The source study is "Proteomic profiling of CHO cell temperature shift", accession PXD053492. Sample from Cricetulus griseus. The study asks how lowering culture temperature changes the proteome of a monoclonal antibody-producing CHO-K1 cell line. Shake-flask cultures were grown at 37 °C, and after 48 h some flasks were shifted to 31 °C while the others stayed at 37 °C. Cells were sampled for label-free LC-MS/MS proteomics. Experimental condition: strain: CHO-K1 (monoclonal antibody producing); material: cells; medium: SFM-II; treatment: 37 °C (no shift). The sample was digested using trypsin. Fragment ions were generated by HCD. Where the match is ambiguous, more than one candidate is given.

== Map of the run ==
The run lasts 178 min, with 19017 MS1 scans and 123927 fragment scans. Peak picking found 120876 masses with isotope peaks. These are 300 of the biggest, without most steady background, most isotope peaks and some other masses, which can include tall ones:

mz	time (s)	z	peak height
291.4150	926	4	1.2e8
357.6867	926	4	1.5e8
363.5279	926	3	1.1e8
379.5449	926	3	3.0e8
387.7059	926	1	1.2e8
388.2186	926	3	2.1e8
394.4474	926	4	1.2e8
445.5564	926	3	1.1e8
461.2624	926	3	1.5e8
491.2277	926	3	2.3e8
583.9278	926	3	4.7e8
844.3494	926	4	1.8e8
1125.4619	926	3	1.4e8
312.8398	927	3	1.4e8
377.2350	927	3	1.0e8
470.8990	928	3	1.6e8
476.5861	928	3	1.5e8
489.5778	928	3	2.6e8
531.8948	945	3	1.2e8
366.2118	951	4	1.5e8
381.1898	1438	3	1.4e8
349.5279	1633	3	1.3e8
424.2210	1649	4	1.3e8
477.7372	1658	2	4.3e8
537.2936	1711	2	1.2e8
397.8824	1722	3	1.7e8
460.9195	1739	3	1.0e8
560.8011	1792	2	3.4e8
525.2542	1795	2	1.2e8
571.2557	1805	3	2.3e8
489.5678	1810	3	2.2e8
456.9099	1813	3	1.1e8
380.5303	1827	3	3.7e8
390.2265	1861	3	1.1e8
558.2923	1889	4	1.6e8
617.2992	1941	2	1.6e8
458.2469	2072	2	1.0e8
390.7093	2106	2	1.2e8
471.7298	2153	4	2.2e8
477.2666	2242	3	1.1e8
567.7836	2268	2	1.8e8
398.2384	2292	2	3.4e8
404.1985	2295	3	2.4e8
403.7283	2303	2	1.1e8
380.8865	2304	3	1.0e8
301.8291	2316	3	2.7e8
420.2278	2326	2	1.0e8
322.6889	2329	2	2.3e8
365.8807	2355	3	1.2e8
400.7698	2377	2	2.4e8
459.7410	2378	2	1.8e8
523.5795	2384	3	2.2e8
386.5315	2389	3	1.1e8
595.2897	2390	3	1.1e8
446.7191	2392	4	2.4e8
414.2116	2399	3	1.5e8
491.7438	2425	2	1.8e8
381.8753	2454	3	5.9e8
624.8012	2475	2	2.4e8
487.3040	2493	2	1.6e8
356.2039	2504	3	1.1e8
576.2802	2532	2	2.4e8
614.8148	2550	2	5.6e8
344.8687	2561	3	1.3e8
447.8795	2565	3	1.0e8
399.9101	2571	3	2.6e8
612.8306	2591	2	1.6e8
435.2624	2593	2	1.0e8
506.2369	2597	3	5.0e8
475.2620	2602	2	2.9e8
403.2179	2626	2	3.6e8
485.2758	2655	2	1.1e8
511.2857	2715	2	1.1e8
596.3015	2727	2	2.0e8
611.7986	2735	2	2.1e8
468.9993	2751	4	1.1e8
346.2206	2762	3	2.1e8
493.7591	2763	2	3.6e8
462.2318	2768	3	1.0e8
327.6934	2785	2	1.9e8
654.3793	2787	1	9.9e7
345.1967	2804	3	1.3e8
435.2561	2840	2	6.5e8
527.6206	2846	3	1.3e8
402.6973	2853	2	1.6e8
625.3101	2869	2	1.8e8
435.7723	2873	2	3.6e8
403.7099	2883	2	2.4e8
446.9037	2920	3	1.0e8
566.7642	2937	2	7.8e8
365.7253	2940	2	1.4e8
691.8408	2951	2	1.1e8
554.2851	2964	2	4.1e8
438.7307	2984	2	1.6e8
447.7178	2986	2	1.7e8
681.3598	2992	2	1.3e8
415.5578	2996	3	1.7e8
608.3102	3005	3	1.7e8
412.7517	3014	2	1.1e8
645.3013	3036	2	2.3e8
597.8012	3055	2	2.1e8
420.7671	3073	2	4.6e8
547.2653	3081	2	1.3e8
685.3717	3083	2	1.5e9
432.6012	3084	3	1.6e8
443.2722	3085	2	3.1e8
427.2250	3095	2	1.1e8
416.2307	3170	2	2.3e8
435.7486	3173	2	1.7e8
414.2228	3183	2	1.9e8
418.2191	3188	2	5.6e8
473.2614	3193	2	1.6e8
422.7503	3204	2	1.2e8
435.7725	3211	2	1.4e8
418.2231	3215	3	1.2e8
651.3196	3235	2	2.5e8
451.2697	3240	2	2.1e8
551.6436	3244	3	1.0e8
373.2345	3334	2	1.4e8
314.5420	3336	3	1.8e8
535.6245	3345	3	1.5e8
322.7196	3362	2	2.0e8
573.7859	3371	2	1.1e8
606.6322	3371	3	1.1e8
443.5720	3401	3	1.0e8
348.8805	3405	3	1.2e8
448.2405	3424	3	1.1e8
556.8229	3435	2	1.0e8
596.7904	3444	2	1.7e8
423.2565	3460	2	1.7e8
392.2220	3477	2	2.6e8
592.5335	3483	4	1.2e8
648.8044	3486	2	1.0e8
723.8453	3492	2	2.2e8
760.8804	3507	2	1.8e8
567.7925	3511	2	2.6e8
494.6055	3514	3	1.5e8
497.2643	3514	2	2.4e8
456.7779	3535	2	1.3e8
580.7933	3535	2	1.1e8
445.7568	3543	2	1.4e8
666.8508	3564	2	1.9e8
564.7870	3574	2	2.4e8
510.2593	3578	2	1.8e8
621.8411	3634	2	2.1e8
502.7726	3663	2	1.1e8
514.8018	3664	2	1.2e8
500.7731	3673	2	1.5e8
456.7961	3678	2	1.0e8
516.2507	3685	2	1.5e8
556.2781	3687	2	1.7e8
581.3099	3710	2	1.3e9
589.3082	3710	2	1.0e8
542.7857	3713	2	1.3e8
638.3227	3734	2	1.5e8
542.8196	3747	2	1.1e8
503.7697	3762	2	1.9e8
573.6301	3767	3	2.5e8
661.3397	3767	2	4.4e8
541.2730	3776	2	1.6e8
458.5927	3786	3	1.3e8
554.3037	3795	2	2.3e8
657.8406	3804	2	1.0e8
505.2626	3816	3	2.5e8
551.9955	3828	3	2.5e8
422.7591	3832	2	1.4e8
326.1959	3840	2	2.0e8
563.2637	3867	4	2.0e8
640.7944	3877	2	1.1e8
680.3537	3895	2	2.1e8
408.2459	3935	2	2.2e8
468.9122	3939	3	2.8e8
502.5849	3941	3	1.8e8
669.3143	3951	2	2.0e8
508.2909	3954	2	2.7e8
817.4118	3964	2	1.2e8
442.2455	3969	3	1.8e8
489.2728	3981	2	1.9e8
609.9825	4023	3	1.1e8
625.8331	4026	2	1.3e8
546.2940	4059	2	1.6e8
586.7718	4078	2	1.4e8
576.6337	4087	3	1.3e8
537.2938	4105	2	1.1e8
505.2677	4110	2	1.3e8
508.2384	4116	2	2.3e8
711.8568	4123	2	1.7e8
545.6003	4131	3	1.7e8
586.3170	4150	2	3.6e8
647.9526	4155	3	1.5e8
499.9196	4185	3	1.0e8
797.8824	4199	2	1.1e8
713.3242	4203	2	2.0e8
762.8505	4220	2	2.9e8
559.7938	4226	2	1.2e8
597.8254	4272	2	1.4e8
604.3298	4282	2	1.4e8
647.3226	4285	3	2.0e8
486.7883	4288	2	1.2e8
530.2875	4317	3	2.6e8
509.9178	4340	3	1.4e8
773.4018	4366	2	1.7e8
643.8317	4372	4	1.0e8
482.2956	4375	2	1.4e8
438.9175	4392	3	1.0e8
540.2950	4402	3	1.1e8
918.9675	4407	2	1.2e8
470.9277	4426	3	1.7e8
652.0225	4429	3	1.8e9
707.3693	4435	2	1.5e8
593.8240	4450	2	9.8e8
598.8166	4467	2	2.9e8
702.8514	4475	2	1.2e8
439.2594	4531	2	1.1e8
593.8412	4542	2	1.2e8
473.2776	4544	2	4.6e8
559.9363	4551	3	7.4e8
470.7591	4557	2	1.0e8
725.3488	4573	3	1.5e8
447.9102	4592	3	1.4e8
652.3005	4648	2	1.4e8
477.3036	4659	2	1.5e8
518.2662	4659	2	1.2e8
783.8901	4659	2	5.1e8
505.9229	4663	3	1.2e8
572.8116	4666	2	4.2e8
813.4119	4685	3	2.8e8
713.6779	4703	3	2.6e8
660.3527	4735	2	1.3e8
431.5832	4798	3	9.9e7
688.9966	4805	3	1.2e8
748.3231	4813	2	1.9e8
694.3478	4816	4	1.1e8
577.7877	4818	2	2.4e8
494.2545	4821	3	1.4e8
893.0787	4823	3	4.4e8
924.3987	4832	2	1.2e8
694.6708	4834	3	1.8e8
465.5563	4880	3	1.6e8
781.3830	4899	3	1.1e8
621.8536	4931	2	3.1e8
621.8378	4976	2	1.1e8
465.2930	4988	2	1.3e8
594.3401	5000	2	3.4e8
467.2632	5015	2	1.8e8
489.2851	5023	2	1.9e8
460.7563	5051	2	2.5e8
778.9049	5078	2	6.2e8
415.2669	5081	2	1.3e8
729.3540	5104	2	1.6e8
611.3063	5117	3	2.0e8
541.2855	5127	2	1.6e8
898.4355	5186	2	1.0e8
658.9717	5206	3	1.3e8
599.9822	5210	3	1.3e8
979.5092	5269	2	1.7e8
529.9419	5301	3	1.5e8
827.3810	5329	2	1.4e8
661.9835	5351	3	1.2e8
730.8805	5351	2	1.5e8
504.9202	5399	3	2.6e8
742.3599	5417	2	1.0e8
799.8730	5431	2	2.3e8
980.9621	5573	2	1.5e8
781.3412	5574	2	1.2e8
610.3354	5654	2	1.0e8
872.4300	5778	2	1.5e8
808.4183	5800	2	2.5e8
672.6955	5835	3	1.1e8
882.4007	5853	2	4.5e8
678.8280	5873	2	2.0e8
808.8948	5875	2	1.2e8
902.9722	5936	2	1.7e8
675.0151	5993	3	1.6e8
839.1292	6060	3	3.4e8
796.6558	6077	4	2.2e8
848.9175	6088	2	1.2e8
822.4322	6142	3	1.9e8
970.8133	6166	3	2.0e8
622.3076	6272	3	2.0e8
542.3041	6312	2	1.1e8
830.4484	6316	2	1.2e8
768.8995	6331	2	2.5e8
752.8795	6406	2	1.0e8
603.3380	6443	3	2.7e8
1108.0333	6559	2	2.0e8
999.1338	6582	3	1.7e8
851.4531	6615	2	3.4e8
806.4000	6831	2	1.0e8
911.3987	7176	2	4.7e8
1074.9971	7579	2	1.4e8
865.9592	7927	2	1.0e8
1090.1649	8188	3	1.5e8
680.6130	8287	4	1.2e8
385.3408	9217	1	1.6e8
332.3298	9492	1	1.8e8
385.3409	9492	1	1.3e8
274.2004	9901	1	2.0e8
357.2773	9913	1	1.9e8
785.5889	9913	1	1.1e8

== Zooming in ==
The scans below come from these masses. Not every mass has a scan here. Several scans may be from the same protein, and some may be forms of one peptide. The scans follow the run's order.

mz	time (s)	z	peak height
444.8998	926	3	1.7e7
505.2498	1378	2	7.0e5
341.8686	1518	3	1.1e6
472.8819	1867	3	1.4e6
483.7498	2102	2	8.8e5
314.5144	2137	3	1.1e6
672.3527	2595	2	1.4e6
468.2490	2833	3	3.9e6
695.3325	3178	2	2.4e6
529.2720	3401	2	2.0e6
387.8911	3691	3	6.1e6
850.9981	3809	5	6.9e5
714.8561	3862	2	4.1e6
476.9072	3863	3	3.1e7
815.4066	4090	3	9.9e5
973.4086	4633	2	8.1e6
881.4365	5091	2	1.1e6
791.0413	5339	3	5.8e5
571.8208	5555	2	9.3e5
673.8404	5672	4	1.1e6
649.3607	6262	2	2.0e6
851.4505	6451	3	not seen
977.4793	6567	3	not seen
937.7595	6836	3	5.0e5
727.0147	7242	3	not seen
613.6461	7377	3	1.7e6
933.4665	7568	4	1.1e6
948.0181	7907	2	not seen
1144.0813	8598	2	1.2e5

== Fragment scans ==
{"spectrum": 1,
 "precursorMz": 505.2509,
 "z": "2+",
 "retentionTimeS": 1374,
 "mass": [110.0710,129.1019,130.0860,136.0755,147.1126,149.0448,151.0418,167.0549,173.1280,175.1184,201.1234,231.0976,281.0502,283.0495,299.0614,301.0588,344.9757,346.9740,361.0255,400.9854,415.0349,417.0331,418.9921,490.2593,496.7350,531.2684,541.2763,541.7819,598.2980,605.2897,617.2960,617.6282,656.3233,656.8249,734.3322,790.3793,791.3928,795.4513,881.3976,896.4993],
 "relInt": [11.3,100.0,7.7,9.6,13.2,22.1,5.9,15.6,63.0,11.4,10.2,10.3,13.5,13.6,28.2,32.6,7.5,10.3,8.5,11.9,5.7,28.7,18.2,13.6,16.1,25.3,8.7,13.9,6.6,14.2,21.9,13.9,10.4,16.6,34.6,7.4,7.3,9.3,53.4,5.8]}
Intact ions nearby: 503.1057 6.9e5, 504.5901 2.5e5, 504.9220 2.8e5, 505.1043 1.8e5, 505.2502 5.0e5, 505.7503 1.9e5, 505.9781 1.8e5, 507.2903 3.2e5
Annotation: y1 (175.12), y4 (490.26), y5 (605.29), y6 (734.33), y7 (881.40), precursor-NH3 2+ (496.74)
Call: KFEDVSER
ID confidence: 0.99
Other candidates: none
From: Glutathione synthetase (Gss, G3HAP7)

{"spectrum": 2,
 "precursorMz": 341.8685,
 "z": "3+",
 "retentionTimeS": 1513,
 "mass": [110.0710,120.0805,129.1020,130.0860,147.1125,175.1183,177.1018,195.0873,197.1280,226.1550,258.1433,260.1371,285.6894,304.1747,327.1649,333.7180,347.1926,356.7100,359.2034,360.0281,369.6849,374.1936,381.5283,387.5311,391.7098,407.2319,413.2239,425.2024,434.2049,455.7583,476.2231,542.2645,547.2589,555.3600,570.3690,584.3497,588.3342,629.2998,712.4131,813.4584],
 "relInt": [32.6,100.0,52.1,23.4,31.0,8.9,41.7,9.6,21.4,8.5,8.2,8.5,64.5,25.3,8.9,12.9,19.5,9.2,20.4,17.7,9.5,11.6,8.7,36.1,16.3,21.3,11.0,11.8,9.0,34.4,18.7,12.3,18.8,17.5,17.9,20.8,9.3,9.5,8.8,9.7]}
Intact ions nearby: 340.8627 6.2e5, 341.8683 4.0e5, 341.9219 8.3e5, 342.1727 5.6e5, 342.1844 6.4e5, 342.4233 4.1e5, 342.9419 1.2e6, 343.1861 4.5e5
Annotation: y1 (175.12), y3 (359.20), y5 (584.35), y7 (712.41), y7 2+ (356.71), y8 (813.46), y8 2+ (407.23), y9 2+ (455.76), y9 3+ (304.17)
Call: LPTGAPKPSR
ID confidence: 0.99
Other candidates: none
From: Cytoskeleton-associated protein 5 (Ckap5, A0A8C2M2M6)

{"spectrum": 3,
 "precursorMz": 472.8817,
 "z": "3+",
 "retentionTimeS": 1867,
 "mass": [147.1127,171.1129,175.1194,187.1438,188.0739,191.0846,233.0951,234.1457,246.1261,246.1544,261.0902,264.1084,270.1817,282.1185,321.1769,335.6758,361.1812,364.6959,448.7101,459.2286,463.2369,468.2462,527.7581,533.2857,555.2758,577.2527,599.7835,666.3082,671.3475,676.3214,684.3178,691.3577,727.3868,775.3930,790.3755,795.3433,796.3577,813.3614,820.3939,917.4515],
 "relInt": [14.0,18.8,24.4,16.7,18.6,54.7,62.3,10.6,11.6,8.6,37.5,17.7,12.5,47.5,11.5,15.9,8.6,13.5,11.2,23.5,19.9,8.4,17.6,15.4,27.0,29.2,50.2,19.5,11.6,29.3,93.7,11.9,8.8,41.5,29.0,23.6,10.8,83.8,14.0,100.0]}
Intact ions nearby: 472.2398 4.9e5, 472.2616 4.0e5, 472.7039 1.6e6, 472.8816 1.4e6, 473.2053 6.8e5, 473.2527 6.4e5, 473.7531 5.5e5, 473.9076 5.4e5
Annotation: y1 (175.12), y4 (533.29), y6 (691.36), y7 (820.39), y8 (917.45), y8 2+ (459.23), y9 2+ (527.76), y11 2+ (599.78), a2 (191.08), internal-SGH-H2O (264.11), internal-SGH (282.12)
Call: SMSGHPEASQMVR
ID confidence: 0.99
Other candidates: none
From: Cytoskeleton-associated protein 5 (Ckap5, A0A8C2M2M6)
Probable second peptide in the scan: MEESFSSK (2+, m/z 472.70): y1 (147.11), y2 (234.15), b2 (261.09), y3 (321.18), y4 (468.25), y5 (555.28), y6 (684.32), y7 (813.36)

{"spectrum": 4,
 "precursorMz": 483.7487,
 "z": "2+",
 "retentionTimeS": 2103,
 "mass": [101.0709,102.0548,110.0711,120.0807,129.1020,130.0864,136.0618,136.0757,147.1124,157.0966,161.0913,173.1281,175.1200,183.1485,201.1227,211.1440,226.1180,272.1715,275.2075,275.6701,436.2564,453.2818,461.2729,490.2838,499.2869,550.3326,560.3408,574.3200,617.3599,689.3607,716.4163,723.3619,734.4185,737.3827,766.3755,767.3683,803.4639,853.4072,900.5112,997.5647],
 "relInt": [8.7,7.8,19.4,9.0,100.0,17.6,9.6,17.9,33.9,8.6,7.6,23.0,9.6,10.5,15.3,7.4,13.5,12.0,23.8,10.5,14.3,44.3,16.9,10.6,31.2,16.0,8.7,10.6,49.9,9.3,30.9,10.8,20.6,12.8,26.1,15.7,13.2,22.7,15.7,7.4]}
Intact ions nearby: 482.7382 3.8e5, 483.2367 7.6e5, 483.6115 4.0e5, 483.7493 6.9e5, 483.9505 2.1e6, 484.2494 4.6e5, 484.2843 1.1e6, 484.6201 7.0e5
Annotation: y1 (147.11), y4 (461.27), y7 (766.38), y8 (853.41), b2 (201.12), y1-H2O (129.10), y1-NH3 (130.09), a2 (173.13)
Call: LSSSMNSIK
ID confidence: 0.99
Other candidates: none
From: ELKS/RAB6-interacting/CAST family member 1 (Erc1, A0A8C2LJ59)
Probable second peptide in the scan: KNPLPPSVGVADKK (3+, m/z 483.95): y2 (275.21), b4 (453.28), b5 (550.33), y5 (560.34), y6 (617.36), b7 (734.42), y8 (803.46), y9 (900.51), y10 (997.56)

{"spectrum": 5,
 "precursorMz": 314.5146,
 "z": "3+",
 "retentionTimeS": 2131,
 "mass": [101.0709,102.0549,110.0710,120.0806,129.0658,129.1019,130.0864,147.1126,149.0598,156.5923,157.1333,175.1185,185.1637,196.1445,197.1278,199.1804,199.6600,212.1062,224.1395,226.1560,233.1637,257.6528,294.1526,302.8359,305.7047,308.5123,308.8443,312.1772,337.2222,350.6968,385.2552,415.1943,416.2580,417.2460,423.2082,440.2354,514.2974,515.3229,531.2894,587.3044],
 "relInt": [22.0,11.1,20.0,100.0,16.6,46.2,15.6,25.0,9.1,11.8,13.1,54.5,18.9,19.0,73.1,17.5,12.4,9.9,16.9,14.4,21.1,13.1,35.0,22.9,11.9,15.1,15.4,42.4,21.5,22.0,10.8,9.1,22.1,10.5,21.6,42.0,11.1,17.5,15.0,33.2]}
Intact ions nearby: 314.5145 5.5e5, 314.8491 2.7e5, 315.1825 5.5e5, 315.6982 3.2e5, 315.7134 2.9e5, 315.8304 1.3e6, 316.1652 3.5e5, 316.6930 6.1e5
Annotation: y1 (175.12), y2 (312.18), y2 2+ (156.59), y3 (440.24), y4 (587.30), y4 2+ (294.15), y5 2+ (350.70), y3-NH3 (423.21), y3-NH3 2+ (212.11), b2-H2O (224.14), b3-H2O (337.22), a1 (101.07), precursor-H2O 3+ (308.51), Imm-H (110.07), Imm-F (120.08), precursor-H2O 3+ isotope (308.84)
Call: QILFQHR
ID confidence: 0.99
Other candidates: none
From: E3 UFM1-protein ligase 1 (Ufl1, A0A8C2LM00)

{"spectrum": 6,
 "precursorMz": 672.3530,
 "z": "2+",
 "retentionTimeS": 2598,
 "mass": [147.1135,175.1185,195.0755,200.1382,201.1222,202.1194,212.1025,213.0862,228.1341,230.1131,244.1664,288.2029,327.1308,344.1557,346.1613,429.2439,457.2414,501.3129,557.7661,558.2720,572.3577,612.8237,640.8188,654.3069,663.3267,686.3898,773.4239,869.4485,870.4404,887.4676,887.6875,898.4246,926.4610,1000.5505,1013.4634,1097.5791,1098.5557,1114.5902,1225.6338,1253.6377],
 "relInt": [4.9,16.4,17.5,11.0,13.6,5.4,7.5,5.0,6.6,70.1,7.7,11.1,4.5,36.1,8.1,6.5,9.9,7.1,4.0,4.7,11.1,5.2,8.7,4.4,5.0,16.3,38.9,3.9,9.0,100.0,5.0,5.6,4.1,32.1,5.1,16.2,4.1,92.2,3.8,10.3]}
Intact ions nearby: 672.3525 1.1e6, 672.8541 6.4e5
Annotation: y1 (175.12), y2 (288.20), y4 (501.31), y6 (686.39), y7 (773.42), y8 (887.47), y9 (1000.55), y10 (1114.59), b2 (230.11), b3 (344.16), b4 (457.24), y8-H2O (869.45), y8-NH3 (870.44), y11-NH3 (1225.63), y11-H2O 2+ (612.82), b2-H2O (212.10), b2-NH3 (213.09), b3-NH3 (327.13), a2 (202.12), a4 (429.24), internal-NI-CO (200.14), internal-NI (228.13)
Call: TQNINSNANVLR
ID confidence: 0.99
Other candidates: none
From: Cytoskeleton-associated protein 5 (Ckap5, A0A8C2M2M6)

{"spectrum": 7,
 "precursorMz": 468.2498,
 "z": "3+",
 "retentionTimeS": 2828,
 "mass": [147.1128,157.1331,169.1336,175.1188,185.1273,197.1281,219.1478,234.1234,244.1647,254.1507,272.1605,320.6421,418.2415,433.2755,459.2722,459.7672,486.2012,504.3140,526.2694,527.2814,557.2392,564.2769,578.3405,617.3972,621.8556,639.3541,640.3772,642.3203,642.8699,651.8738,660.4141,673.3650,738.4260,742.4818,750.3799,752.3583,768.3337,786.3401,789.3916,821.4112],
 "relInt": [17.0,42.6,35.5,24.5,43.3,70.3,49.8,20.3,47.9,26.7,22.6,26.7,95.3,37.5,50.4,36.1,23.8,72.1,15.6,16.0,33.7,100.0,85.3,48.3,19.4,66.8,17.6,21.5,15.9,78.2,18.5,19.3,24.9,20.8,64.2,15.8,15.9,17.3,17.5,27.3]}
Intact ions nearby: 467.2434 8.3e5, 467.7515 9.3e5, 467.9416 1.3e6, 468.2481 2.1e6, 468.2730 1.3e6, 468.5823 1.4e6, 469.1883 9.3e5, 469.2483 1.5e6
Annotation: y1 (147.11), y4 (433.28), y5 (504.31), y6 (617.40), y9 2+ (459.27), y12 2+ (621.86), b4 (486.20), b5 (557.24), b7 (786.34), b7-H2O (768.33)
Call: C[+57.0215]PDIATQLAGTKK
ID confidence: 0.99
Other candidates: none
From: Glutathione synthetase (Gss, G3HAP7)

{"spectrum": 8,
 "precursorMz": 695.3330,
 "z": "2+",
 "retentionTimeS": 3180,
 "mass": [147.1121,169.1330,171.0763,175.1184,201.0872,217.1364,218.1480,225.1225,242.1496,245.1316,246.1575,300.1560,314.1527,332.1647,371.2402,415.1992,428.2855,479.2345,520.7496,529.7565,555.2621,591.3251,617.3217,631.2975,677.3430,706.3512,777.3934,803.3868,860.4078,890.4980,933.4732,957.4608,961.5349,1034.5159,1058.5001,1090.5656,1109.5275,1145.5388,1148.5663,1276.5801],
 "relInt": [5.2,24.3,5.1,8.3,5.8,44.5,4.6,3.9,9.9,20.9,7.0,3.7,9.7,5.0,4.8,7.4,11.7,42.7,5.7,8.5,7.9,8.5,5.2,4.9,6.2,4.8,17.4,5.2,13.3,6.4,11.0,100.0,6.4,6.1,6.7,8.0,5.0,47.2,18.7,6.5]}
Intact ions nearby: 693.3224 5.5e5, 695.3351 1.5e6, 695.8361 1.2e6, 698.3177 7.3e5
Annotation: y1 (175.12), y5 (617.32), y7 (803.39), y8 (860.41), y9 (957.46), y9 2+ (479.23), y10 (1058.50), y10 2+ (529.76), y11 (1145.54), y12 (1276.58), b2 (245.13), b3 (332.16), y10-H2O 2+ (520.75), b3-H2O (314.15), b4-H2O (415.20), a2 (217.14), internal-EA (201.09)
Call: IMSTPGGEEAIER
ID confidence: 0.99
Other candidates: none
From: plus-end-directed kinesin ATPase (LOC100770947, A0A8C2MVX9)

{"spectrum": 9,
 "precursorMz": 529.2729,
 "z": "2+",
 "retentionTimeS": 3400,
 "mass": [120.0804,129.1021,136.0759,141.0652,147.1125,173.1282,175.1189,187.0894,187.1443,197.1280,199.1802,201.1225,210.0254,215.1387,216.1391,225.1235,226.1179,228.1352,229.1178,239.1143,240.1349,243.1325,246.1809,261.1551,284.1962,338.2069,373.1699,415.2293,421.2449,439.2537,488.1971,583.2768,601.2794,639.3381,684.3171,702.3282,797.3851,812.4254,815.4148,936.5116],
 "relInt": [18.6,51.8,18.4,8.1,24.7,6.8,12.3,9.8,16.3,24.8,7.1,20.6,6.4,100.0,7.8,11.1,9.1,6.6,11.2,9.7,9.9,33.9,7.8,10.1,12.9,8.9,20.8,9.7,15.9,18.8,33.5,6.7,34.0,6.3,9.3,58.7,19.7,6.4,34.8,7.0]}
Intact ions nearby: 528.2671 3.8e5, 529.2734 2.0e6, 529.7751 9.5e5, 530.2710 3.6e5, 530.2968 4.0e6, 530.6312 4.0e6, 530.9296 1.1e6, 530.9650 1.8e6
Annotation: no ion series assigned
Call: not identified

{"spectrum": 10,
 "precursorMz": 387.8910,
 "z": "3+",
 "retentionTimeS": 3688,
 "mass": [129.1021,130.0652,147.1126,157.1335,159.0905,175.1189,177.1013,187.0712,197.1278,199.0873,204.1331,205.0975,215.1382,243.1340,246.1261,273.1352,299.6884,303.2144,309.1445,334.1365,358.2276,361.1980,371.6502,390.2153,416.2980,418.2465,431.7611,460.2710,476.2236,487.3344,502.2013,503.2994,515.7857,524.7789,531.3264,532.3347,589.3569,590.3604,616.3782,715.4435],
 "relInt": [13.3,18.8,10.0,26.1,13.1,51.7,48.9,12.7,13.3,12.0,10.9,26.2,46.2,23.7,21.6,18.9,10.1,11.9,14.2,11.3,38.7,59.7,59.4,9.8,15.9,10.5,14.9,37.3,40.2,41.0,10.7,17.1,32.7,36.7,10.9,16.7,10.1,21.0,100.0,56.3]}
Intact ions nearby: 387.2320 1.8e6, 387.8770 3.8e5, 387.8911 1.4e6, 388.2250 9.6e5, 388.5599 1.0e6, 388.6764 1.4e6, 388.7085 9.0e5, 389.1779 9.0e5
Annotation: y1 (175.12), y2 (303.21), y3 (416.30), y4 (487.33), y5 (616.38), y6 (715.44), y6 2+ (358.23), y7 2+ (431.76), y8 2+ (460.27), b2 (243.13), y5-H2O 2+ (299.69), y9-H2O 2+ (515.79), a2 (215.14), internal-GF-CO (177.10), internal-EG (187.07), internal-GF (205.10)
Call: IEGFVEALKR
ID confidence: 0.99
Other candidates: none
From: Translation initiation factor eIF2B subunit beta (Eif2b2, A0A8C2MKR7)

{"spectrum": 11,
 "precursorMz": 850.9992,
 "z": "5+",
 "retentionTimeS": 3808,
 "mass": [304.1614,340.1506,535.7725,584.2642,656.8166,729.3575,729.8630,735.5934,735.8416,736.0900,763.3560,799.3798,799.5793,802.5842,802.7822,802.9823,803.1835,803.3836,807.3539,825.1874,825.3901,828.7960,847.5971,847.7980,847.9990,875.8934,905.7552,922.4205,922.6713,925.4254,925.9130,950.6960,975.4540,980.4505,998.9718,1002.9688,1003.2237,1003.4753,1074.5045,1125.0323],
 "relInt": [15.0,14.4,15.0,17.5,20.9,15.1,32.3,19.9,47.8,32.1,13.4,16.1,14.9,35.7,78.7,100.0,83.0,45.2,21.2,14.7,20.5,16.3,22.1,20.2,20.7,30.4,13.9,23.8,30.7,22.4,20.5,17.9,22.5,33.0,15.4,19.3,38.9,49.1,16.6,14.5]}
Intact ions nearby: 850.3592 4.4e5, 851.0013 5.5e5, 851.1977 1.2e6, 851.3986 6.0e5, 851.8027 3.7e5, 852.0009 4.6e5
Annotation: y2 (304.16), y14 2+ (807.35), y15 2+ (875.89), y15 3+ (584.26), y16 2+ (925.43), y20 2+ (1074.50), y21 2+ (1125.03), y27 3+ (980.45), y36 5+ (802.58), b3 (340.15), b11 2+ (656.82), precursor-NH3 5+ (847.60), y36 5+ isotope (802.78), y36 5+ 2nd isotope (802.98), y36 5+ 3rd isotope (803.18), precursor-NH3 5+ isotope (847.80), precursor-NH3 5+ 2nd isotope (848.00)
Call: [+42.0106]-AEPLLSEHQHQPQTSNYTGAAVVHEEQNSDRPPGAEER
ID confidence: 0.60
Other candidates: none
From: Hexamethylene bis-acetamide inducible 1 (Hexim1, G3HLM6), if the peptide is right

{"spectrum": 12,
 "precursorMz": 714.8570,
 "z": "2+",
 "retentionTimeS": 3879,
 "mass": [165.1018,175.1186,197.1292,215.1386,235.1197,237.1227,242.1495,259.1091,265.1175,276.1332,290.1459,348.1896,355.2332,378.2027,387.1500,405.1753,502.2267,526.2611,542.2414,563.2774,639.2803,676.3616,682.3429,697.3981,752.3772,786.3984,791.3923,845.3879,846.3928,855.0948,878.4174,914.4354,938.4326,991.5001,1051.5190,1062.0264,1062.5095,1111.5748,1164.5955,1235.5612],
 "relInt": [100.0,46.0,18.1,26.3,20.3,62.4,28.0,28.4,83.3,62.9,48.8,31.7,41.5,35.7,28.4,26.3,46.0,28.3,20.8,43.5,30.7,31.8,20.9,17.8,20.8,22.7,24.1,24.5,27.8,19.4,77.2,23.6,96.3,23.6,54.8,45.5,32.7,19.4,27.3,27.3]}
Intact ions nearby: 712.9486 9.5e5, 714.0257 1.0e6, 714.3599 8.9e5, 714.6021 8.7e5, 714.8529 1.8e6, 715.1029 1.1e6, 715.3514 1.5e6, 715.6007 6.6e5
Annotation: y1 (175.12), y2 (290.15), y3 (405.18), y4 (502.23), y5 (639.28), y6 (752.38), y8 (938.43), y9 (1051.52), y9 2+ (526.26), y10 (1164.60), b2 (265.12), b3 (378.20), a2 (237.12), internal-HP (235.12)
Call: TYIIGELHPDDR
ID confidence: 0.99
Other candidates: none
From: Cytochrome b5 (I79_021140, G3IBV7)

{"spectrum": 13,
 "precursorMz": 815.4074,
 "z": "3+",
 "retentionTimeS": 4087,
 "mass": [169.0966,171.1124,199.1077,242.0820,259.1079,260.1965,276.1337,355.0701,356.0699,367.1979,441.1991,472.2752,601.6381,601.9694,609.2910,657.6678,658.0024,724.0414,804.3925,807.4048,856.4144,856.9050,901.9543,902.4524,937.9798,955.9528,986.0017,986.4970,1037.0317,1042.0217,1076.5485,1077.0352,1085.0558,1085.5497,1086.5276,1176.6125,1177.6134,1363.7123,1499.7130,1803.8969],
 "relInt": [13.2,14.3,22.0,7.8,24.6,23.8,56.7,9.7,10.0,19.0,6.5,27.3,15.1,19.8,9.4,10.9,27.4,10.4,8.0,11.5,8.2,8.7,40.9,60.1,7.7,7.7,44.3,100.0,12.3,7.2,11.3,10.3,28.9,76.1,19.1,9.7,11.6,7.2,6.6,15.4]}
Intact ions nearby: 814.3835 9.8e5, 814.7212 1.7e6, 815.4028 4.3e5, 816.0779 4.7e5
Annotation: y2 (260.20), y4 (472.28), y11 (1176.61), y17 2+ (901.95), y19 2+ (986.00), y21 2+ (1085.06), b2 (276.13), y21-NH3 2+ (1076.55), b2-NH3 (259.11), internal-PTPA (367.20), internal-PVED (441.20), internal-PAPVED (609.29), y17 2+ isotope (902.45), y19 2+ isotope (986.50), y11 isotope (1177.61)
Call: FQPTPAPVEDSVSSTTEAKPDLK
ID confidence: 0.90
Other candidates: none
From: Cytoskeleton-associated protein 5 (Ckap5, A0A8C2M2M6)

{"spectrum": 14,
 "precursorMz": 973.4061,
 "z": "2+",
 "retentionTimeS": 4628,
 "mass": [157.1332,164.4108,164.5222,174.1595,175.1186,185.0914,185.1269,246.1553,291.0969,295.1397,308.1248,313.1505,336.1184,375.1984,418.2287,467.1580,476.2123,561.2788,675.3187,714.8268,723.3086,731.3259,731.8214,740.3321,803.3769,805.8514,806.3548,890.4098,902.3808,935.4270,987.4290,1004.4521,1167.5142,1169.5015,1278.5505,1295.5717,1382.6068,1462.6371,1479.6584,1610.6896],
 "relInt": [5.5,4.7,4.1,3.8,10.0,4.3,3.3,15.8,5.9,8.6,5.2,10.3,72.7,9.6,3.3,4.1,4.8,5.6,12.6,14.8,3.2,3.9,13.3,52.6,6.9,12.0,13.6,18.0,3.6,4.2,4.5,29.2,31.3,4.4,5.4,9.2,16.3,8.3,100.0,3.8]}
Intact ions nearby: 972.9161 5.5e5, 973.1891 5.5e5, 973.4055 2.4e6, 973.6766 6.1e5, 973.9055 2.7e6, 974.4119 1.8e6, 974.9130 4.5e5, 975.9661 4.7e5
Annotation: y1 (175.12), y2 (246.16), y3 (375.20), y4 (561.28), y5 (675.32), y6 (803.38), y7 (890.41), y8 (1004.45), y9 (1167.51), y10 (1295.57), y11 (1382.61), y12 (1479.66), y12 2+ (740.33), y13 (1610.69), y13 2+ (805.85), b3 (336.12), b4 (467.16), y8-NH3 (987.43), y10-NH3 (1278.55), y12-NH3 (1462.64), y12-H2O 2+ (731.33), y12-NH3 2+ (731.82), a3 (308.12), internal-PS (185.09), internal-PSQ-H2O (295.14), internal-PSQ (313.15), internal-PSQY (476.21), y13 2+ isotope (806.35)
Call: DGYMPSQYNSQNWEAR
ID confidence: 0.99
Other candidates: none
From: Glutathione synthetase (Gss, G3HAP7)

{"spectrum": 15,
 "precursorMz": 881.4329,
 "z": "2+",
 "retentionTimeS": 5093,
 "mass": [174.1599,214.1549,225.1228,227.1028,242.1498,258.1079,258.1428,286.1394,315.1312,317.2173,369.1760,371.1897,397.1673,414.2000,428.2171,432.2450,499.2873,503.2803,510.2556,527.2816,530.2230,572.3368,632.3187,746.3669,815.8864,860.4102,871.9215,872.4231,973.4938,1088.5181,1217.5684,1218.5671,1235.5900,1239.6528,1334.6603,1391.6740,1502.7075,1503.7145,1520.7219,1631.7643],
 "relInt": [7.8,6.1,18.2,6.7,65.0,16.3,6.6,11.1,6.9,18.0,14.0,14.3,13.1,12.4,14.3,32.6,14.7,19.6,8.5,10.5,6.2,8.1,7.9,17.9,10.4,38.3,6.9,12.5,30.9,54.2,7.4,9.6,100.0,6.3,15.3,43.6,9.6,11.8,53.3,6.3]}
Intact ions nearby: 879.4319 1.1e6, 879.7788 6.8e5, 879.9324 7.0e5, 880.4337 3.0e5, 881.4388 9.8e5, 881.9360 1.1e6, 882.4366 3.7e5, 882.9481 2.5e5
Annotation: y3 (317.22), y4 (432.25), y5 (503.28), y6 (632.32), y7 (746.37), y8 (860.41), y9 (973.49), y10 (1088.52), y11 (1235.59), y12 (1334.66), y13 (1391.67), y14 (1520.72), b2 (242.15), b3 (371.19), b4 (428.22), b5 (527.28), y11-H2O (1217.57), y11-NH3 (1218.57), y14-H2O (1502.71), y15-NH3 (1631.76), y15-H2O 2+ (815.89), b2-NH3 (225.12), b5-NH3 (510.26), a2 (214.15), a5 (499.29), precursor-H2O 2+ (872.42), internal-QE (258.11), internal-EGV (286.14), internal-QEG (315.13), internal-QEGV (414.20), y14-H2O isotope (1503.71)
Call: IQEGVFDINNEAN[+0.9840]GIK
ID confidence: 0.99
Other candidates: none
From: small monomeric GTPase (Rab2a, A0A8C2MMV7)

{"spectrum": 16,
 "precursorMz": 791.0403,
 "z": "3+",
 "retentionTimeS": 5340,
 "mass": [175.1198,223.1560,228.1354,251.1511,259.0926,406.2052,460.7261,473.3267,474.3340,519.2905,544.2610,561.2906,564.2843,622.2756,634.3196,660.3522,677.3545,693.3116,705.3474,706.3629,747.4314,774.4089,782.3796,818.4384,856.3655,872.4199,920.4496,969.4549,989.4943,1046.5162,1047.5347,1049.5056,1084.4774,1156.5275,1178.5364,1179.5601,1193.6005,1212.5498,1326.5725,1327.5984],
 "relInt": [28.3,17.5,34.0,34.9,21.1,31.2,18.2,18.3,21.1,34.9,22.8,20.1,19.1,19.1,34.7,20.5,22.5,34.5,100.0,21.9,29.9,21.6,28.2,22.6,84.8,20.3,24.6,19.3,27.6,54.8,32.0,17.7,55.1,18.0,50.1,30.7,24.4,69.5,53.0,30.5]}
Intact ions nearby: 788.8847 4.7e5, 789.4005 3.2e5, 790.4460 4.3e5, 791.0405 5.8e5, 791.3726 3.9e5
Annotation: y1 (175.12), y4 (406.21), y5 (519.29), y6 (634.32), y7 (705.35), y8 (818.44), y10 (989.49), y11 (1046.52), y12 (1193.60), b2 (251.15), b5 (564.28), b6 (677.35), b8 (920.45), b8 2+ (460.73), b9 (1049.51), b10 (1178.54), a2 (223.16), internal-LN (228.14), internal-EE (259.09)
Call: HLPSELNEEEFGGNLADLGSSR
ID confidence: 0.99
Other candidates: none
From: Protein transport protein sec16 (Sec16a, A0A8C2N124)

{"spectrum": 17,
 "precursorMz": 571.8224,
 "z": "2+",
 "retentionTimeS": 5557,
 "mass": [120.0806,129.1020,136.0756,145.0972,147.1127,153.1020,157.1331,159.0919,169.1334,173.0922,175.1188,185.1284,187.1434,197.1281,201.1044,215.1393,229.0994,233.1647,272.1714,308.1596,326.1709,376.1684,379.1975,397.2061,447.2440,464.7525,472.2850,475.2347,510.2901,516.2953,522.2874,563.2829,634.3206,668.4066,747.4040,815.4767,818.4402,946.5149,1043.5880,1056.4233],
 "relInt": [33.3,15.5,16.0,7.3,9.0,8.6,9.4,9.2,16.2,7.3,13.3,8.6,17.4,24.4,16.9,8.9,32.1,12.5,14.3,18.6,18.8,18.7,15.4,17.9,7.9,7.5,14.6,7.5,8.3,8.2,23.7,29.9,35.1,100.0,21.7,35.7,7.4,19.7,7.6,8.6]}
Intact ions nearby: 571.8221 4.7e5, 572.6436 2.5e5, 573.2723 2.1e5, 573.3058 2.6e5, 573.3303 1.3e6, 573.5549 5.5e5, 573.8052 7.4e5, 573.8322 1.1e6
Annotation: y1 (175.12), y4 (472.29), y6 (668.41), y7 (815.48), y8 (946.51), y9 2+ (522.29), b2 (197.13), b4 (475.23), y8-H2O 2+ (464.75), a2 (169.13), a4 (447.24), internal-PM-CO (201.10), internal-PM (229.10), internal-PMF (376.17), Imm-F (120.08)
Call: VPMFPVPISR
ID confidence: 0.99
Other candidates: none
From: Protein transport protein sec16 (Sec16a, A0A8C2N124)

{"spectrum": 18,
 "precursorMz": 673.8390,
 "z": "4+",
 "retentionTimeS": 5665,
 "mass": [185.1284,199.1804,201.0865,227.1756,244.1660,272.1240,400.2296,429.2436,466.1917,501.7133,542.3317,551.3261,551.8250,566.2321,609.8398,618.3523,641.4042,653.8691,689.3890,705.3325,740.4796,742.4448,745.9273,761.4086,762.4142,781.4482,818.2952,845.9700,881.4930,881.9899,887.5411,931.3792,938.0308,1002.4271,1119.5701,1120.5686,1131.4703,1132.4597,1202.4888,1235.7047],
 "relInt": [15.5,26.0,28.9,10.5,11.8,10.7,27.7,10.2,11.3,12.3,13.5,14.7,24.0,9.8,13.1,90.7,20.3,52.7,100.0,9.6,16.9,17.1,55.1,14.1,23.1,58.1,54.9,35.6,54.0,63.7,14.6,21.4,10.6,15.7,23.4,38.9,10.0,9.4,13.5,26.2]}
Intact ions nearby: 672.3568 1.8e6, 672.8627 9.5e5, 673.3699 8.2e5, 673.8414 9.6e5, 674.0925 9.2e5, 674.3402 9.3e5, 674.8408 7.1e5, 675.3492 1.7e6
Annotation: y3 (400.23), y5 (641.40), y6 (740.48), y7 (887.54), y10 (1235.70), y10 2+ (618.35), y11 2+ (653.87), y12 2+ (689.39), y13 2+ (745.93), y14 2+ (781.45), y15 2+ (845.97), y16 2+ (881.49), y17 2+ (938.03), b8 (818.30), b9 (931.38), b10 (1002.43), b11 (1131.47), b12 (1202.49), y10-NH3 2+ (609.84), internal-AI (185.13), internal-AE (201.09), internal-AEA (272.12), y16 2+ isotope (881.99)
Call: MGEEGDQAIAEALAAPNHFVLKPQR
ID confidence: 0.99
Other candidates: none
From: Glutathione synthetase (Gss, G3HAP7)

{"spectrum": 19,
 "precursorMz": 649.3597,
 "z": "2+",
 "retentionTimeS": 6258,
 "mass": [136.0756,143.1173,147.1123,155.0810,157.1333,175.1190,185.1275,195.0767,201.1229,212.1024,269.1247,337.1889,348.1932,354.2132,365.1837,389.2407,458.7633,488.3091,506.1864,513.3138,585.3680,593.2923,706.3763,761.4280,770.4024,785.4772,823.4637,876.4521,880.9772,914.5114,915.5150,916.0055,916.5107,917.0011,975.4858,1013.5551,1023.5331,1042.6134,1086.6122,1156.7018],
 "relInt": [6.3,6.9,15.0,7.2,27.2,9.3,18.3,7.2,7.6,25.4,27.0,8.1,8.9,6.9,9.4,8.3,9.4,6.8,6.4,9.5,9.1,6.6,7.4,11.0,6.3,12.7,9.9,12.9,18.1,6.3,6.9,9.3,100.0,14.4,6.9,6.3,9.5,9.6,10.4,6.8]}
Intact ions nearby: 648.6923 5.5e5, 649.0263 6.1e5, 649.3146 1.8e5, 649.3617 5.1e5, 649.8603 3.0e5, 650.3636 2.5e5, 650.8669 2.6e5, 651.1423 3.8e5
Annotation: y1 (147.11), y5 (593.29), y6 (706.38), y8 (916.51), y8 2+ (458.76), y10 (1086.61), b2 (212.10), b3 (269.12), b2-NH3 (195.08), b4-NH3 (365.18), internal-PG (155.08)
Call: NPGLPLLTDMVK
ID confidence: 0.99
Other candidates: none
From: Mannosyl-oligosaccharide glucosidase (Mogs, A0A9J7K0I4)

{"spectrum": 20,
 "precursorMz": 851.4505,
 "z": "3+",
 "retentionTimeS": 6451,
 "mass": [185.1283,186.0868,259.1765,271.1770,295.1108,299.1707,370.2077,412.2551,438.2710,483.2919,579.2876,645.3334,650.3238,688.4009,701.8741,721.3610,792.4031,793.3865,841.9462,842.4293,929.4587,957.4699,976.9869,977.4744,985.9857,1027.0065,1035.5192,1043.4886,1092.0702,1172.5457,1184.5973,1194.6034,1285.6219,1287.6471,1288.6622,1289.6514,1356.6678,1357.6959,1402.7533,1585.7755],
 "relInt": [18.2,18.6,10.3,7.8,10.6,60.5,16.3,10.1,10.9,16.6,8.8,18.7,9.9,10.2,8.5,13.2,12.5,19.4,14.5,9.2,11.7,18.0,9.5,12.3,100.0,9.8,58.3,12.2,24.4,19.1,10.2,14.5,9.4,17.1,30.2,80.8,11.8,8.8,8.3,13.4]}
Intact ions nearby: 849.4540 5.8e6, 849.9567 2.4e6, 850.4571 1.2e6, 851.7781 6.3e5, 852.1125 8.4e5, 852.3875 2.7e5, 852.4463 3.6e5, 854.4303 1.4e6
Annotation: y4 (579.29), y5 (650.32), y6 (721.36), y7 (792.40), y8 (929.46), y9 (1043.49), y10 (1172.55), y11 (1285.62), y12 (1356.67), y14 (1585.78), y14 2+ (793.39), y17 2+ (957.47), y18 2+ (985.99), y19 2+ (1035.52), y20 2+ (1092.07), y22 2+ (1184.60), b2 (185.13), b4 (370.21), b5 (483.29), y18-H2O 2+ (976.99), y18-NH3 2+ (977.47), y19-NH3 2+ (1027.01), internal-GQ (186.09), internal-LGQ (299.17), internal-LGQL (412.26)
Call: ALGQLVGSQLTQALENHAAAFQER
ID confidence: 0.90
Other candidates: none
From: Mannosyl-oligosaccharide glucosidase (Mogs, A0A9J7K0I4)

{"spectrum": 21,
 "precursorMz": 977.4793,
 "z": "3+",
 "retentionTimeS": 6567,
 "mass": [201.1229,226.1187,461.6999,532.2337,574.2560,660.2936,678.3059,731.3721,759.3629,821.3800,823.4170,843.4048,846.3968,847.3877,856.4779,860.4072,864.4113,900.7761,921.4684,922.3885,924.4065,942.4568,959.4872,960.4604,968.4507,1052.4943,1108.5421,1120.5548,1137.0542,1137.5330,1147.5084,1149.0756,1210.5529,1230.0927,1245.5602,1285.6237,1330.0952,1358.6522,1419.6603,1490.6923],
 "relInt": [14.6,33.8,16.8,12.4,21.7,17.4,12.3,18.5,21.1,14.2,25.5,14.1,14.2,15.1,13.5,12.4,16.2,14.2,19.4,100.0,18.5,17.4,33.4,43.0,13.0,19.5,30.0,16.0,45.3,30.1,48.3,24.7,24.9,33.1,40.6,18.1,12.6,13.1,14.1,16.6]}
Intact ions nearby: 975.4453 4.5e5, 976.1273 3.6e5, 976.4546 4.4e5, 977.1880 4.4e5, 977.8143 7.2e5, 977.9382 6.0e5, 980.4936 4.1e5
Annotation: y13 (1419.66), y14 (1490.69), y21 2+ (1108.54), y22 2+ (1137.05), y23 2+ (1230.09), y26 2+ (1358.65), y2-NH3 (201.12)
Call: ITSAVWGPLGECIIAGHESGELNQYSAK
ID confidence: 0.90
Other candidates: none
From: Eukaryotic translation initiation factor 3 subunit I (Eif3i, A0A8C2MPX7)

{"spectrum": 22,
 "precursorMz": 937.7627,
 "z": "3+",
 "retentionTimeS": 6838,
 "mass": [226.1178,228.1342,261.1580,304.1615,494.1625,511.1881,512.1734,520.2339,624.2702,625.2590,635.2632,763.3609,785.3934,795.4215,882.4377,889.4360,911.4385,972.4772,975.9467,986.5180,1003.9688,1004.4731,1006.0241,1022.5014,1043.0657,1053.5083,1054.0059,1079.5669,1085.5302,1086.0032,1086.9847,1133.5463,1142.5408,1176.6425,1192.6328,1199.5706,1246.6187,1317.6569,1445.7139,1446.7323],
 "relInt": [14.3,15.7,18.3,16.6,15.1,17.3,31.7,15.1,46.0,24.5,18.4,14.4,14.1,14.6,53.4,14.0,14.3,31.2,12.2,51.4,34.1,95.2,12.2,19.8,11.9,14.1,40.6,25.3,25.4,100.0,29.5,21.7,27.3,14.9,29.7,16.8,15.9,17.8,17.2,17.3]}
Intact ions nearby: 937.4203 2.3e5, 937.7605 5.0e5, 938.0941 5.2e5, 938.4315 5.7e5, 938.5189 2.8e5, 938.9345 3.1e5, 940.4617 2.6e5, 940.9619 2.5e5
Annotation: y2 (304.16), y4 (520.23), y5 (635.26), y6 (763.36), y9 (1133.55), y10 (1246.62), y11 (1317.66), y12 (1445.71), y17 2+ (1003.97), b6-H2O (511.19), b6-NH3 (512.17), b7-H2O (624.27), b7-NH3 (625.26)
Call: EGGGNNLYGEEM[+15.9949]VQALEQLKDSEER
ID confidence: 0.90
Other candidates: none
From: Glutathione synthetase (Gss, G3HAP7)

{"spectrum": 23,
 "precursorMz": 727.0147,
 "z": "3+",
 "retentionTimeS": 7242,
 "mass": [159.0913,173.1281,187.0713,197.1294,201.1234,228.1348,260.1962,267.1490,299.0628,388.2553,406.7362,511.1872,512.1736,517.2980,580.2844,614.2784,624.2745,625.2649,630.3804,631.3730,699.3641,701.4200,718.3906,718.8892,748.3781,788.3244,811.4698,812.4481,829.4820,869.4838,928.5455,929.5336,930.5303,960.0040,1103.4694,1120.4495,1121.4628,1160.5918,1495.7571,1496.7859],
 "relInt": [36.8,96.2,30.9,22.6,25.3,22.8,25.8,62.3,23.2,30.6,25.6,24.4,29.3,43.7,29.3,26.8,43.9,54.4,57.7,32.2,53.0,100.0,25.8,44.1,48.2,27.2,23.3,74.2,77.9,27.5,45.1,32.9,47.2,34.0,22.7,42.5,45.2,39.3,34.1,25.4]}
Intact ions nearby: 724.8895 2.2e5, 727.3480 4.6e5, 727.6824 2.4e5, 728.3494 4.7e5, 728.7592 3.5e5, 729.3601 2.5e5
Annotation: y2 (260.20), y3 (388.26), y4 (517.30), y5 (630.38), y6 (701.42), y7 (829.48), y8 (928.55), b2 (187.07), b11 (1120.45), y7-H2O (811.47), y7-NH3 (812.45), b6-H2O (511.19), b6-NH3 (512.17), b7-H2O (624.27), b8-NH3 (788.32), internal-NL (228.13), b11 isotope (1121.46)
Call: EGGGNNLYGEEMVQALEQLK
ID confidence: 0.90
Other candidates: none
From: Glutathione synthetase (Gss, G3HAP7)

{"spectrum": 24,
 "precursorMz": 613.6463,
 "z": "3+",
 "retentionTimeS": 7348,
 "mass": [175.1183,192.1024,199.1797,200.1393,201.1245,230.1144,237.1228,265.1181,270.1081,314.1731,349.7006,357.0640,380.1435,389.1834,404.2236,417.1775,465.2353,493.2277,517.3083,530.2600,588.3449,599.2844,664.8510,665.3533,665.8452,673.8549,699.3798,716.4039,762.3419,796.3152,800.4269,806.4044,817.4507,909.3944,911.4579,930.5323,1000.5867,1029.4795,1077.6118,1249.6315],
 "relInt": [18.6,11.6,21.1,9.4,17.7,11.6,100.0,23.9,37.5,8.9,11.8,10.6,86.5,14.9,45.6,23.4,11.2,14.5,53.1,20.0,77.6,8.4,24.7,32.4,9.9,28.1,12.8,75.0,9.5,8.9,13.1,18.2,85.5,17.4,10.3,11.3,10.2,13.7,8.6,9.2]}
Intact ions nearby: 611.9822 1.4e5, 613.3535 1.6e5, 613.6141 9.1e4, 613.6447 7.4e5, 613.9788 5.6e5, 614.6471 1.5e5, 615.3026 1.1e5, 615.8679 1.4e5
Annotation: y1 (175.12), y3 (404.22), y4 (517.31), y5 (588.34), y6 (716.40), y7 (817.45), y8 (930.53), y9 (1077.61), y12 2+ (673.85), b2 (265.12), b3 (380.14), b4 (493.23), b8 (909.39), y6-NH3 (699.38), y6-H2O 2+ (349.70), y7-NH3 (800.43), y12-H2O 2+ (664.85), a2 (237.12), a4 (465.24), internal-TQ (230.11), internal-PGD (270.11), internal-PGDF (417.18), internal-PGDFL (530.26), y12-H2O 2+ isotope (665.35)
Call: TYDLPGDFLTQALTQR
ID confidence: 0.99
Other candidates: none
From: E3 UFM1-protein ligase 1 (Ufl1, A0A8C2LM00)

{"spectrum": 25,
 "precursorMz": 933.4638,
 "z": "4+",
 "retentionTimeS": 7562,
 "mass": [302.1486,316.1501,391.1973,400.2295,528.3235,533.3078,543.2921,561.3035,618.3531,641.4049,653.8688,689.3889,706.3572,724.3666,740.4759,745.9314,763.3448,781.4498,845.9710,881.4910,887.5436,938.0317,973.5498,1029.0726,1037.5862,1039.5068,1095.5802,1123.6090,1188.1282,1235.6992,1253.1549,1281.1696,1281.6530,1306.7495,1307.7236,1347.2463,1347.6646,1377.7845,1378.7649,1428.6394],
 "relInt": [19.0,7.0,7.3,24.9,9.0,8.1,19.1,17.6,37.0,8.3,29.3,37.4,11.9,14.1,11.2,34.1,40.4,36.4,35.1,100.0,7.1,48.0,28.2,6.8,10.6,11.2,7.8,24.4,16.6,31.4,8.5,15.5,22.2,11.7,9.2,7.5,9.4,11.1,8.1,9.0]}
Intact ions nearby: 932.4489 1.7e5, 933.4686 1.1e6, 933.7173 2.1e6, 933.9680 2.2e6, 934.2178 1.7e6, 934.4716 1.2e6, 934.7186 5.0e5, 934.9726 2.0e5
Against scan 18, this peptide measures about 1038.50 Da heavier. Shared peaks include scan 18's y10 2+, y11 2+, y12 2+, y13 2+, y14 2+, y15 2+, y16 2+ and y17 2+.
Annotation: y3 (400.23), y4 (528.32), y5 (641.40), y6 (740.48), y7 (887.54), y10 (1235.70), y10 2+ (618.35), y11 2+ (653.87), y12 (1377.78), y12 2+ (689.39), y13 2+ (745.93), y14 2+ (781.45), y15 2+ (845.97), y16 2+ (881.49), y17 2+ (938.03), y18 2+ (973.55), y19 2+ (1037.59), y21 2+ (1123.61), y22 2+ (1188.13), b4 (391.20), b6 (561.30), b7 (724.37), b10 (1039.51), y19-NH3 2+ (1029.07), b3-H2O (302.15), b6-H2O (543.29), b7-H2O (706.36), a6 (533.31), internal-SLD (316.15)
Call: ATFAGLYSLDMGEEGDQAIAEALAAPNHFVLKPQR
ID confidence: 0.99
Other candidates: none
From: Glutathione synthetase (Gss, G3HAP7)

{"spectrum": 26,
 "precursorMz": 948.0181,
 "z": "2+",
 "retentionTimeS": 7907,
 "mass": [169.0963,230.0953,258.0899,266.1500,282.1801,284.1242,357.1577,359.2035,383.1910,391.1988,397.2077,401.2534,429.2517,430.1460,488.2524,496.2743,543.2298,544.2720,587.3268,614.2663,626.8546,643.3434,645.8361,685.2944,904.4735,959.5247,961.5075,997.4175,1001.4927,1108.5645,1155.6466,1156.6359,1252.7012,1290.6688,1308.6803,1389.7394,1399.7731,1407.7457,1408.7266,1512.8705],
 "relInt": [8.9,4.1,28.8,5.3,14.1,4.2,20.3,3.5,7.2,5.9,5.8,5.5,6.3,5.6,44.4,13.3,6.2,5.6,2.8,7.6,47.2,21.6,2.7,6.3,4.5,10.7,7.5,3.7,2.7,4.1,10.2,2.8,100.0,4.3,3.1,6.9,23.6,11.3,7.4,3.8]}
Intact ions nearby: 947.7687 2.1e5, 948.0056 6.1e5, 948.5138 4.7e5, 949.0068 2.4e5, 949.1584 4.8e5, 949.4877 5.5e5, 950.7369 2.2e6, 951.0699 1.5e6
Annotation: y3 (359.20), y9 (959.52), y11 (1155.65), y12 (1252.70), y12 2+ (626.85), y13 (1399.77), y14 (1512.87), b4 (383.19), b5 (496.27), b6 (643.34), internal-PA (169.10), internal-PAL (282.18), internal-DPA (284.12), internal-FSGV (391.20), internal-DPAL (397.21), internal-PALF (429.25)
Call: VDPALFPPVPLFSGVPSR
ID confidence: 0.90
Other candidates: none
From: Mannosyl-oligosaccharide glucosidase (Mogs, A0A9J7K0I4)

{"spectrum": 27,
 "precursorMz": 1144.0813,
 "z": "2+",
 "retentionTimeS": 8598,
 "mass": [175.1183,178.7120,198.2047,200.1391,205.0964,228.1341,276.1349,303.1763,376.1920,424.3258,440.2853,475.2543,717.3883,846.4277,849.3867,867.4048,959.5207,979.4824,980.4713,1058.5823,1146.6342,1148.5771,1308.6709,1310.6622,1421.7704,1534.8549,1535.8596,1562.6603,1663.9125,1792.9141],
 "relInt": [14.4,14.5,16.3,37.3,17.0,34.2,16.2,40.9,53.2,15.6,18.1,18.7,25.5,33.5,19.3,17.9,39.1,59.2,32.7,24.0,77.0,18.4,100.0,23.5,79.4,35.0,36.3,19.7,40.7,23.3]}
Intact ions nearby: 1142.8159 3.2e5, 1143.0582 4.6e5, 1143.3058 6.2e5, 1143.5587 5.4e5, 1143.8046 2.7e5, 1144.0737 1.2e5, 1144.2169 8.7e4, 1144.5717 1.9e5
Annotation: y1 (175.12), y4 (376.19), y5 (475.25), y7 (717.39), y8 (846.43), y9 (959.52), y10 (1058.58), y12 (1308.67), y13 (1421.77), y14 (1534.85), b8 (979.48), b7-NH3 (849.39), internal-GF (205.10), internal-FQ (276.13), y14 isotope (1535.86)
Call: YGFQEQLLYSVLEELVGSGR
ID confidence: 0.99
Other candidates: none
From: E3 UFM1-protein ligase 1 (Ufl1, A0A8C2LM00)

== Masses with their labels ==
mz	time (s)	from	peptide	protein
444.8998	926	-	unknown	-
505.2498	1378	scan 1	KFEDVSER	Gss
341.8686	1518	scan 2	LPTGAPKPSR	Ckap5
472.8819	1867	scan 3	SMSGHPEASQMVR	Ckap5
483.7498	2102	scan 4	LSSSMNSIK	Erc1
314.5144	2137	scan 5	QILFQHR	Ufl1
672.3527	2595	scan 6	TQNINSNANVLR	Ckap5
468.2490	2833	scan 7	C[+57.0215]PDIATQLAGTKK	Gss
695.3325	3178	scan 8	IMSTPGGEEAIER	plus-end-directed kinesin ATPase (A0A8C2MVX9)
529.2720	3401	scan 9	unknown	-
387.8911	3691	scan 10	IEGFVEALKR	Eif2b2
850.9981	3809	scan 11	[+42.0106]-AEPLLSEHQHQPQTSNYTGAAVVHEEQNSDRPPGAEER (uncertain)	Hexim1, if the peptide is right
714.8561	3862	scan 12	TYIIGELHPDDR	Cytochrome b5 (G3IBV7)
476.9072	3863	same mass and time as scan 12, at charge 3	TYIIGELHPDDR	Cytochrome b5 (G3IBV7)
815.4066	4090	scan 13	FQPTPAPVEDSVSSTTEAKPDLK	Ckap5
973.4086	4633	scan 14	DGYMPSQYNSQNWEAR	Gss
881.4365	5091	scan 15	IQEGVFDINNEAN[+0.9840]GIK	Rab2a
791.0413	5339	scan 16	HLPSELNEEEFGGNLADLGSSR	Sec16a
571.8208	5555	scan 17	VPMFPVPISR	Sec16a
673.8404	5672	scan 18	MGEEGDQAIAEALAAPNHFVLKPQR	Gss
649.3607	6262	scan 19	NPGLPLLTDMVK	Mogs
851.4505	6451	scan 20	ALGQLVGSQLTQALENHAAAFQER	Mogs
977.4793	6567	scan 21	ITSAVWGPLGECIIAGHESGELNQYSAK	Eif3i
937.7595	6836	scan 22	EGGGNNLYGEEM[+15.9949]VQALEQLKDSEER	Gss
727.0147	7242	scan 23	EGGGNNLYGEEMVQALEQLK	Gss
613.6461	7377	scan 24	TYDLPGDFLTQALTQR	Ufl1
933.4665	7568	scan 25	ATFAGLYSLDMGEEGDQAIAEALAAPNHFVLKPQR	Gss
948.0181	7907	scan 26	VDPALFPPVPLFSGVPSR	Mogs
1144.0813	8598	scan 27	YGFQEQLLYSVLEELVGSGR	Ufl1

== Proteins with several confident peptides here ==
- Scans 1, 7, 14, 18, 22, 23 and 25: 7 peptides of Glutathione synthetase (Gss, G3HAP7). These scans cover residues 238-245, 268-283, 294-306 and 333-392 of its 474 residues.
- Scans 2, 3, 6 and 13: 4 peptides of Cytoskeleton-associated protein 5 (Ckap5, A0A8C2M2M6). These scans cover residues 221-230, 1103-1125, 1442-1453 and 1469-1481 of its 2032 residues.
- Scans 5, 24 and 27: 3 peptides of E3 UFM1-protein ligase 1 (Ufl1, A0A8C2LM00). These scans cover residues 145-160, 210-229 and 662-668 of its 793 residues.
- Scans 16 and 17: 2 peptides of Protein transport protein sec16 (Sec16a, A0A8C2N124). These scans cover residues 1985-1994 and 2062-2083 of its 2372 residues.
- Scans 19, 20 and 26: 3 peptides of Mannosyl-oligosaccharide glucosidase (Mogs, A0A9J7K0I4). These scans cover residues 266-277, 345-368 and 421-438 of its 834 residues.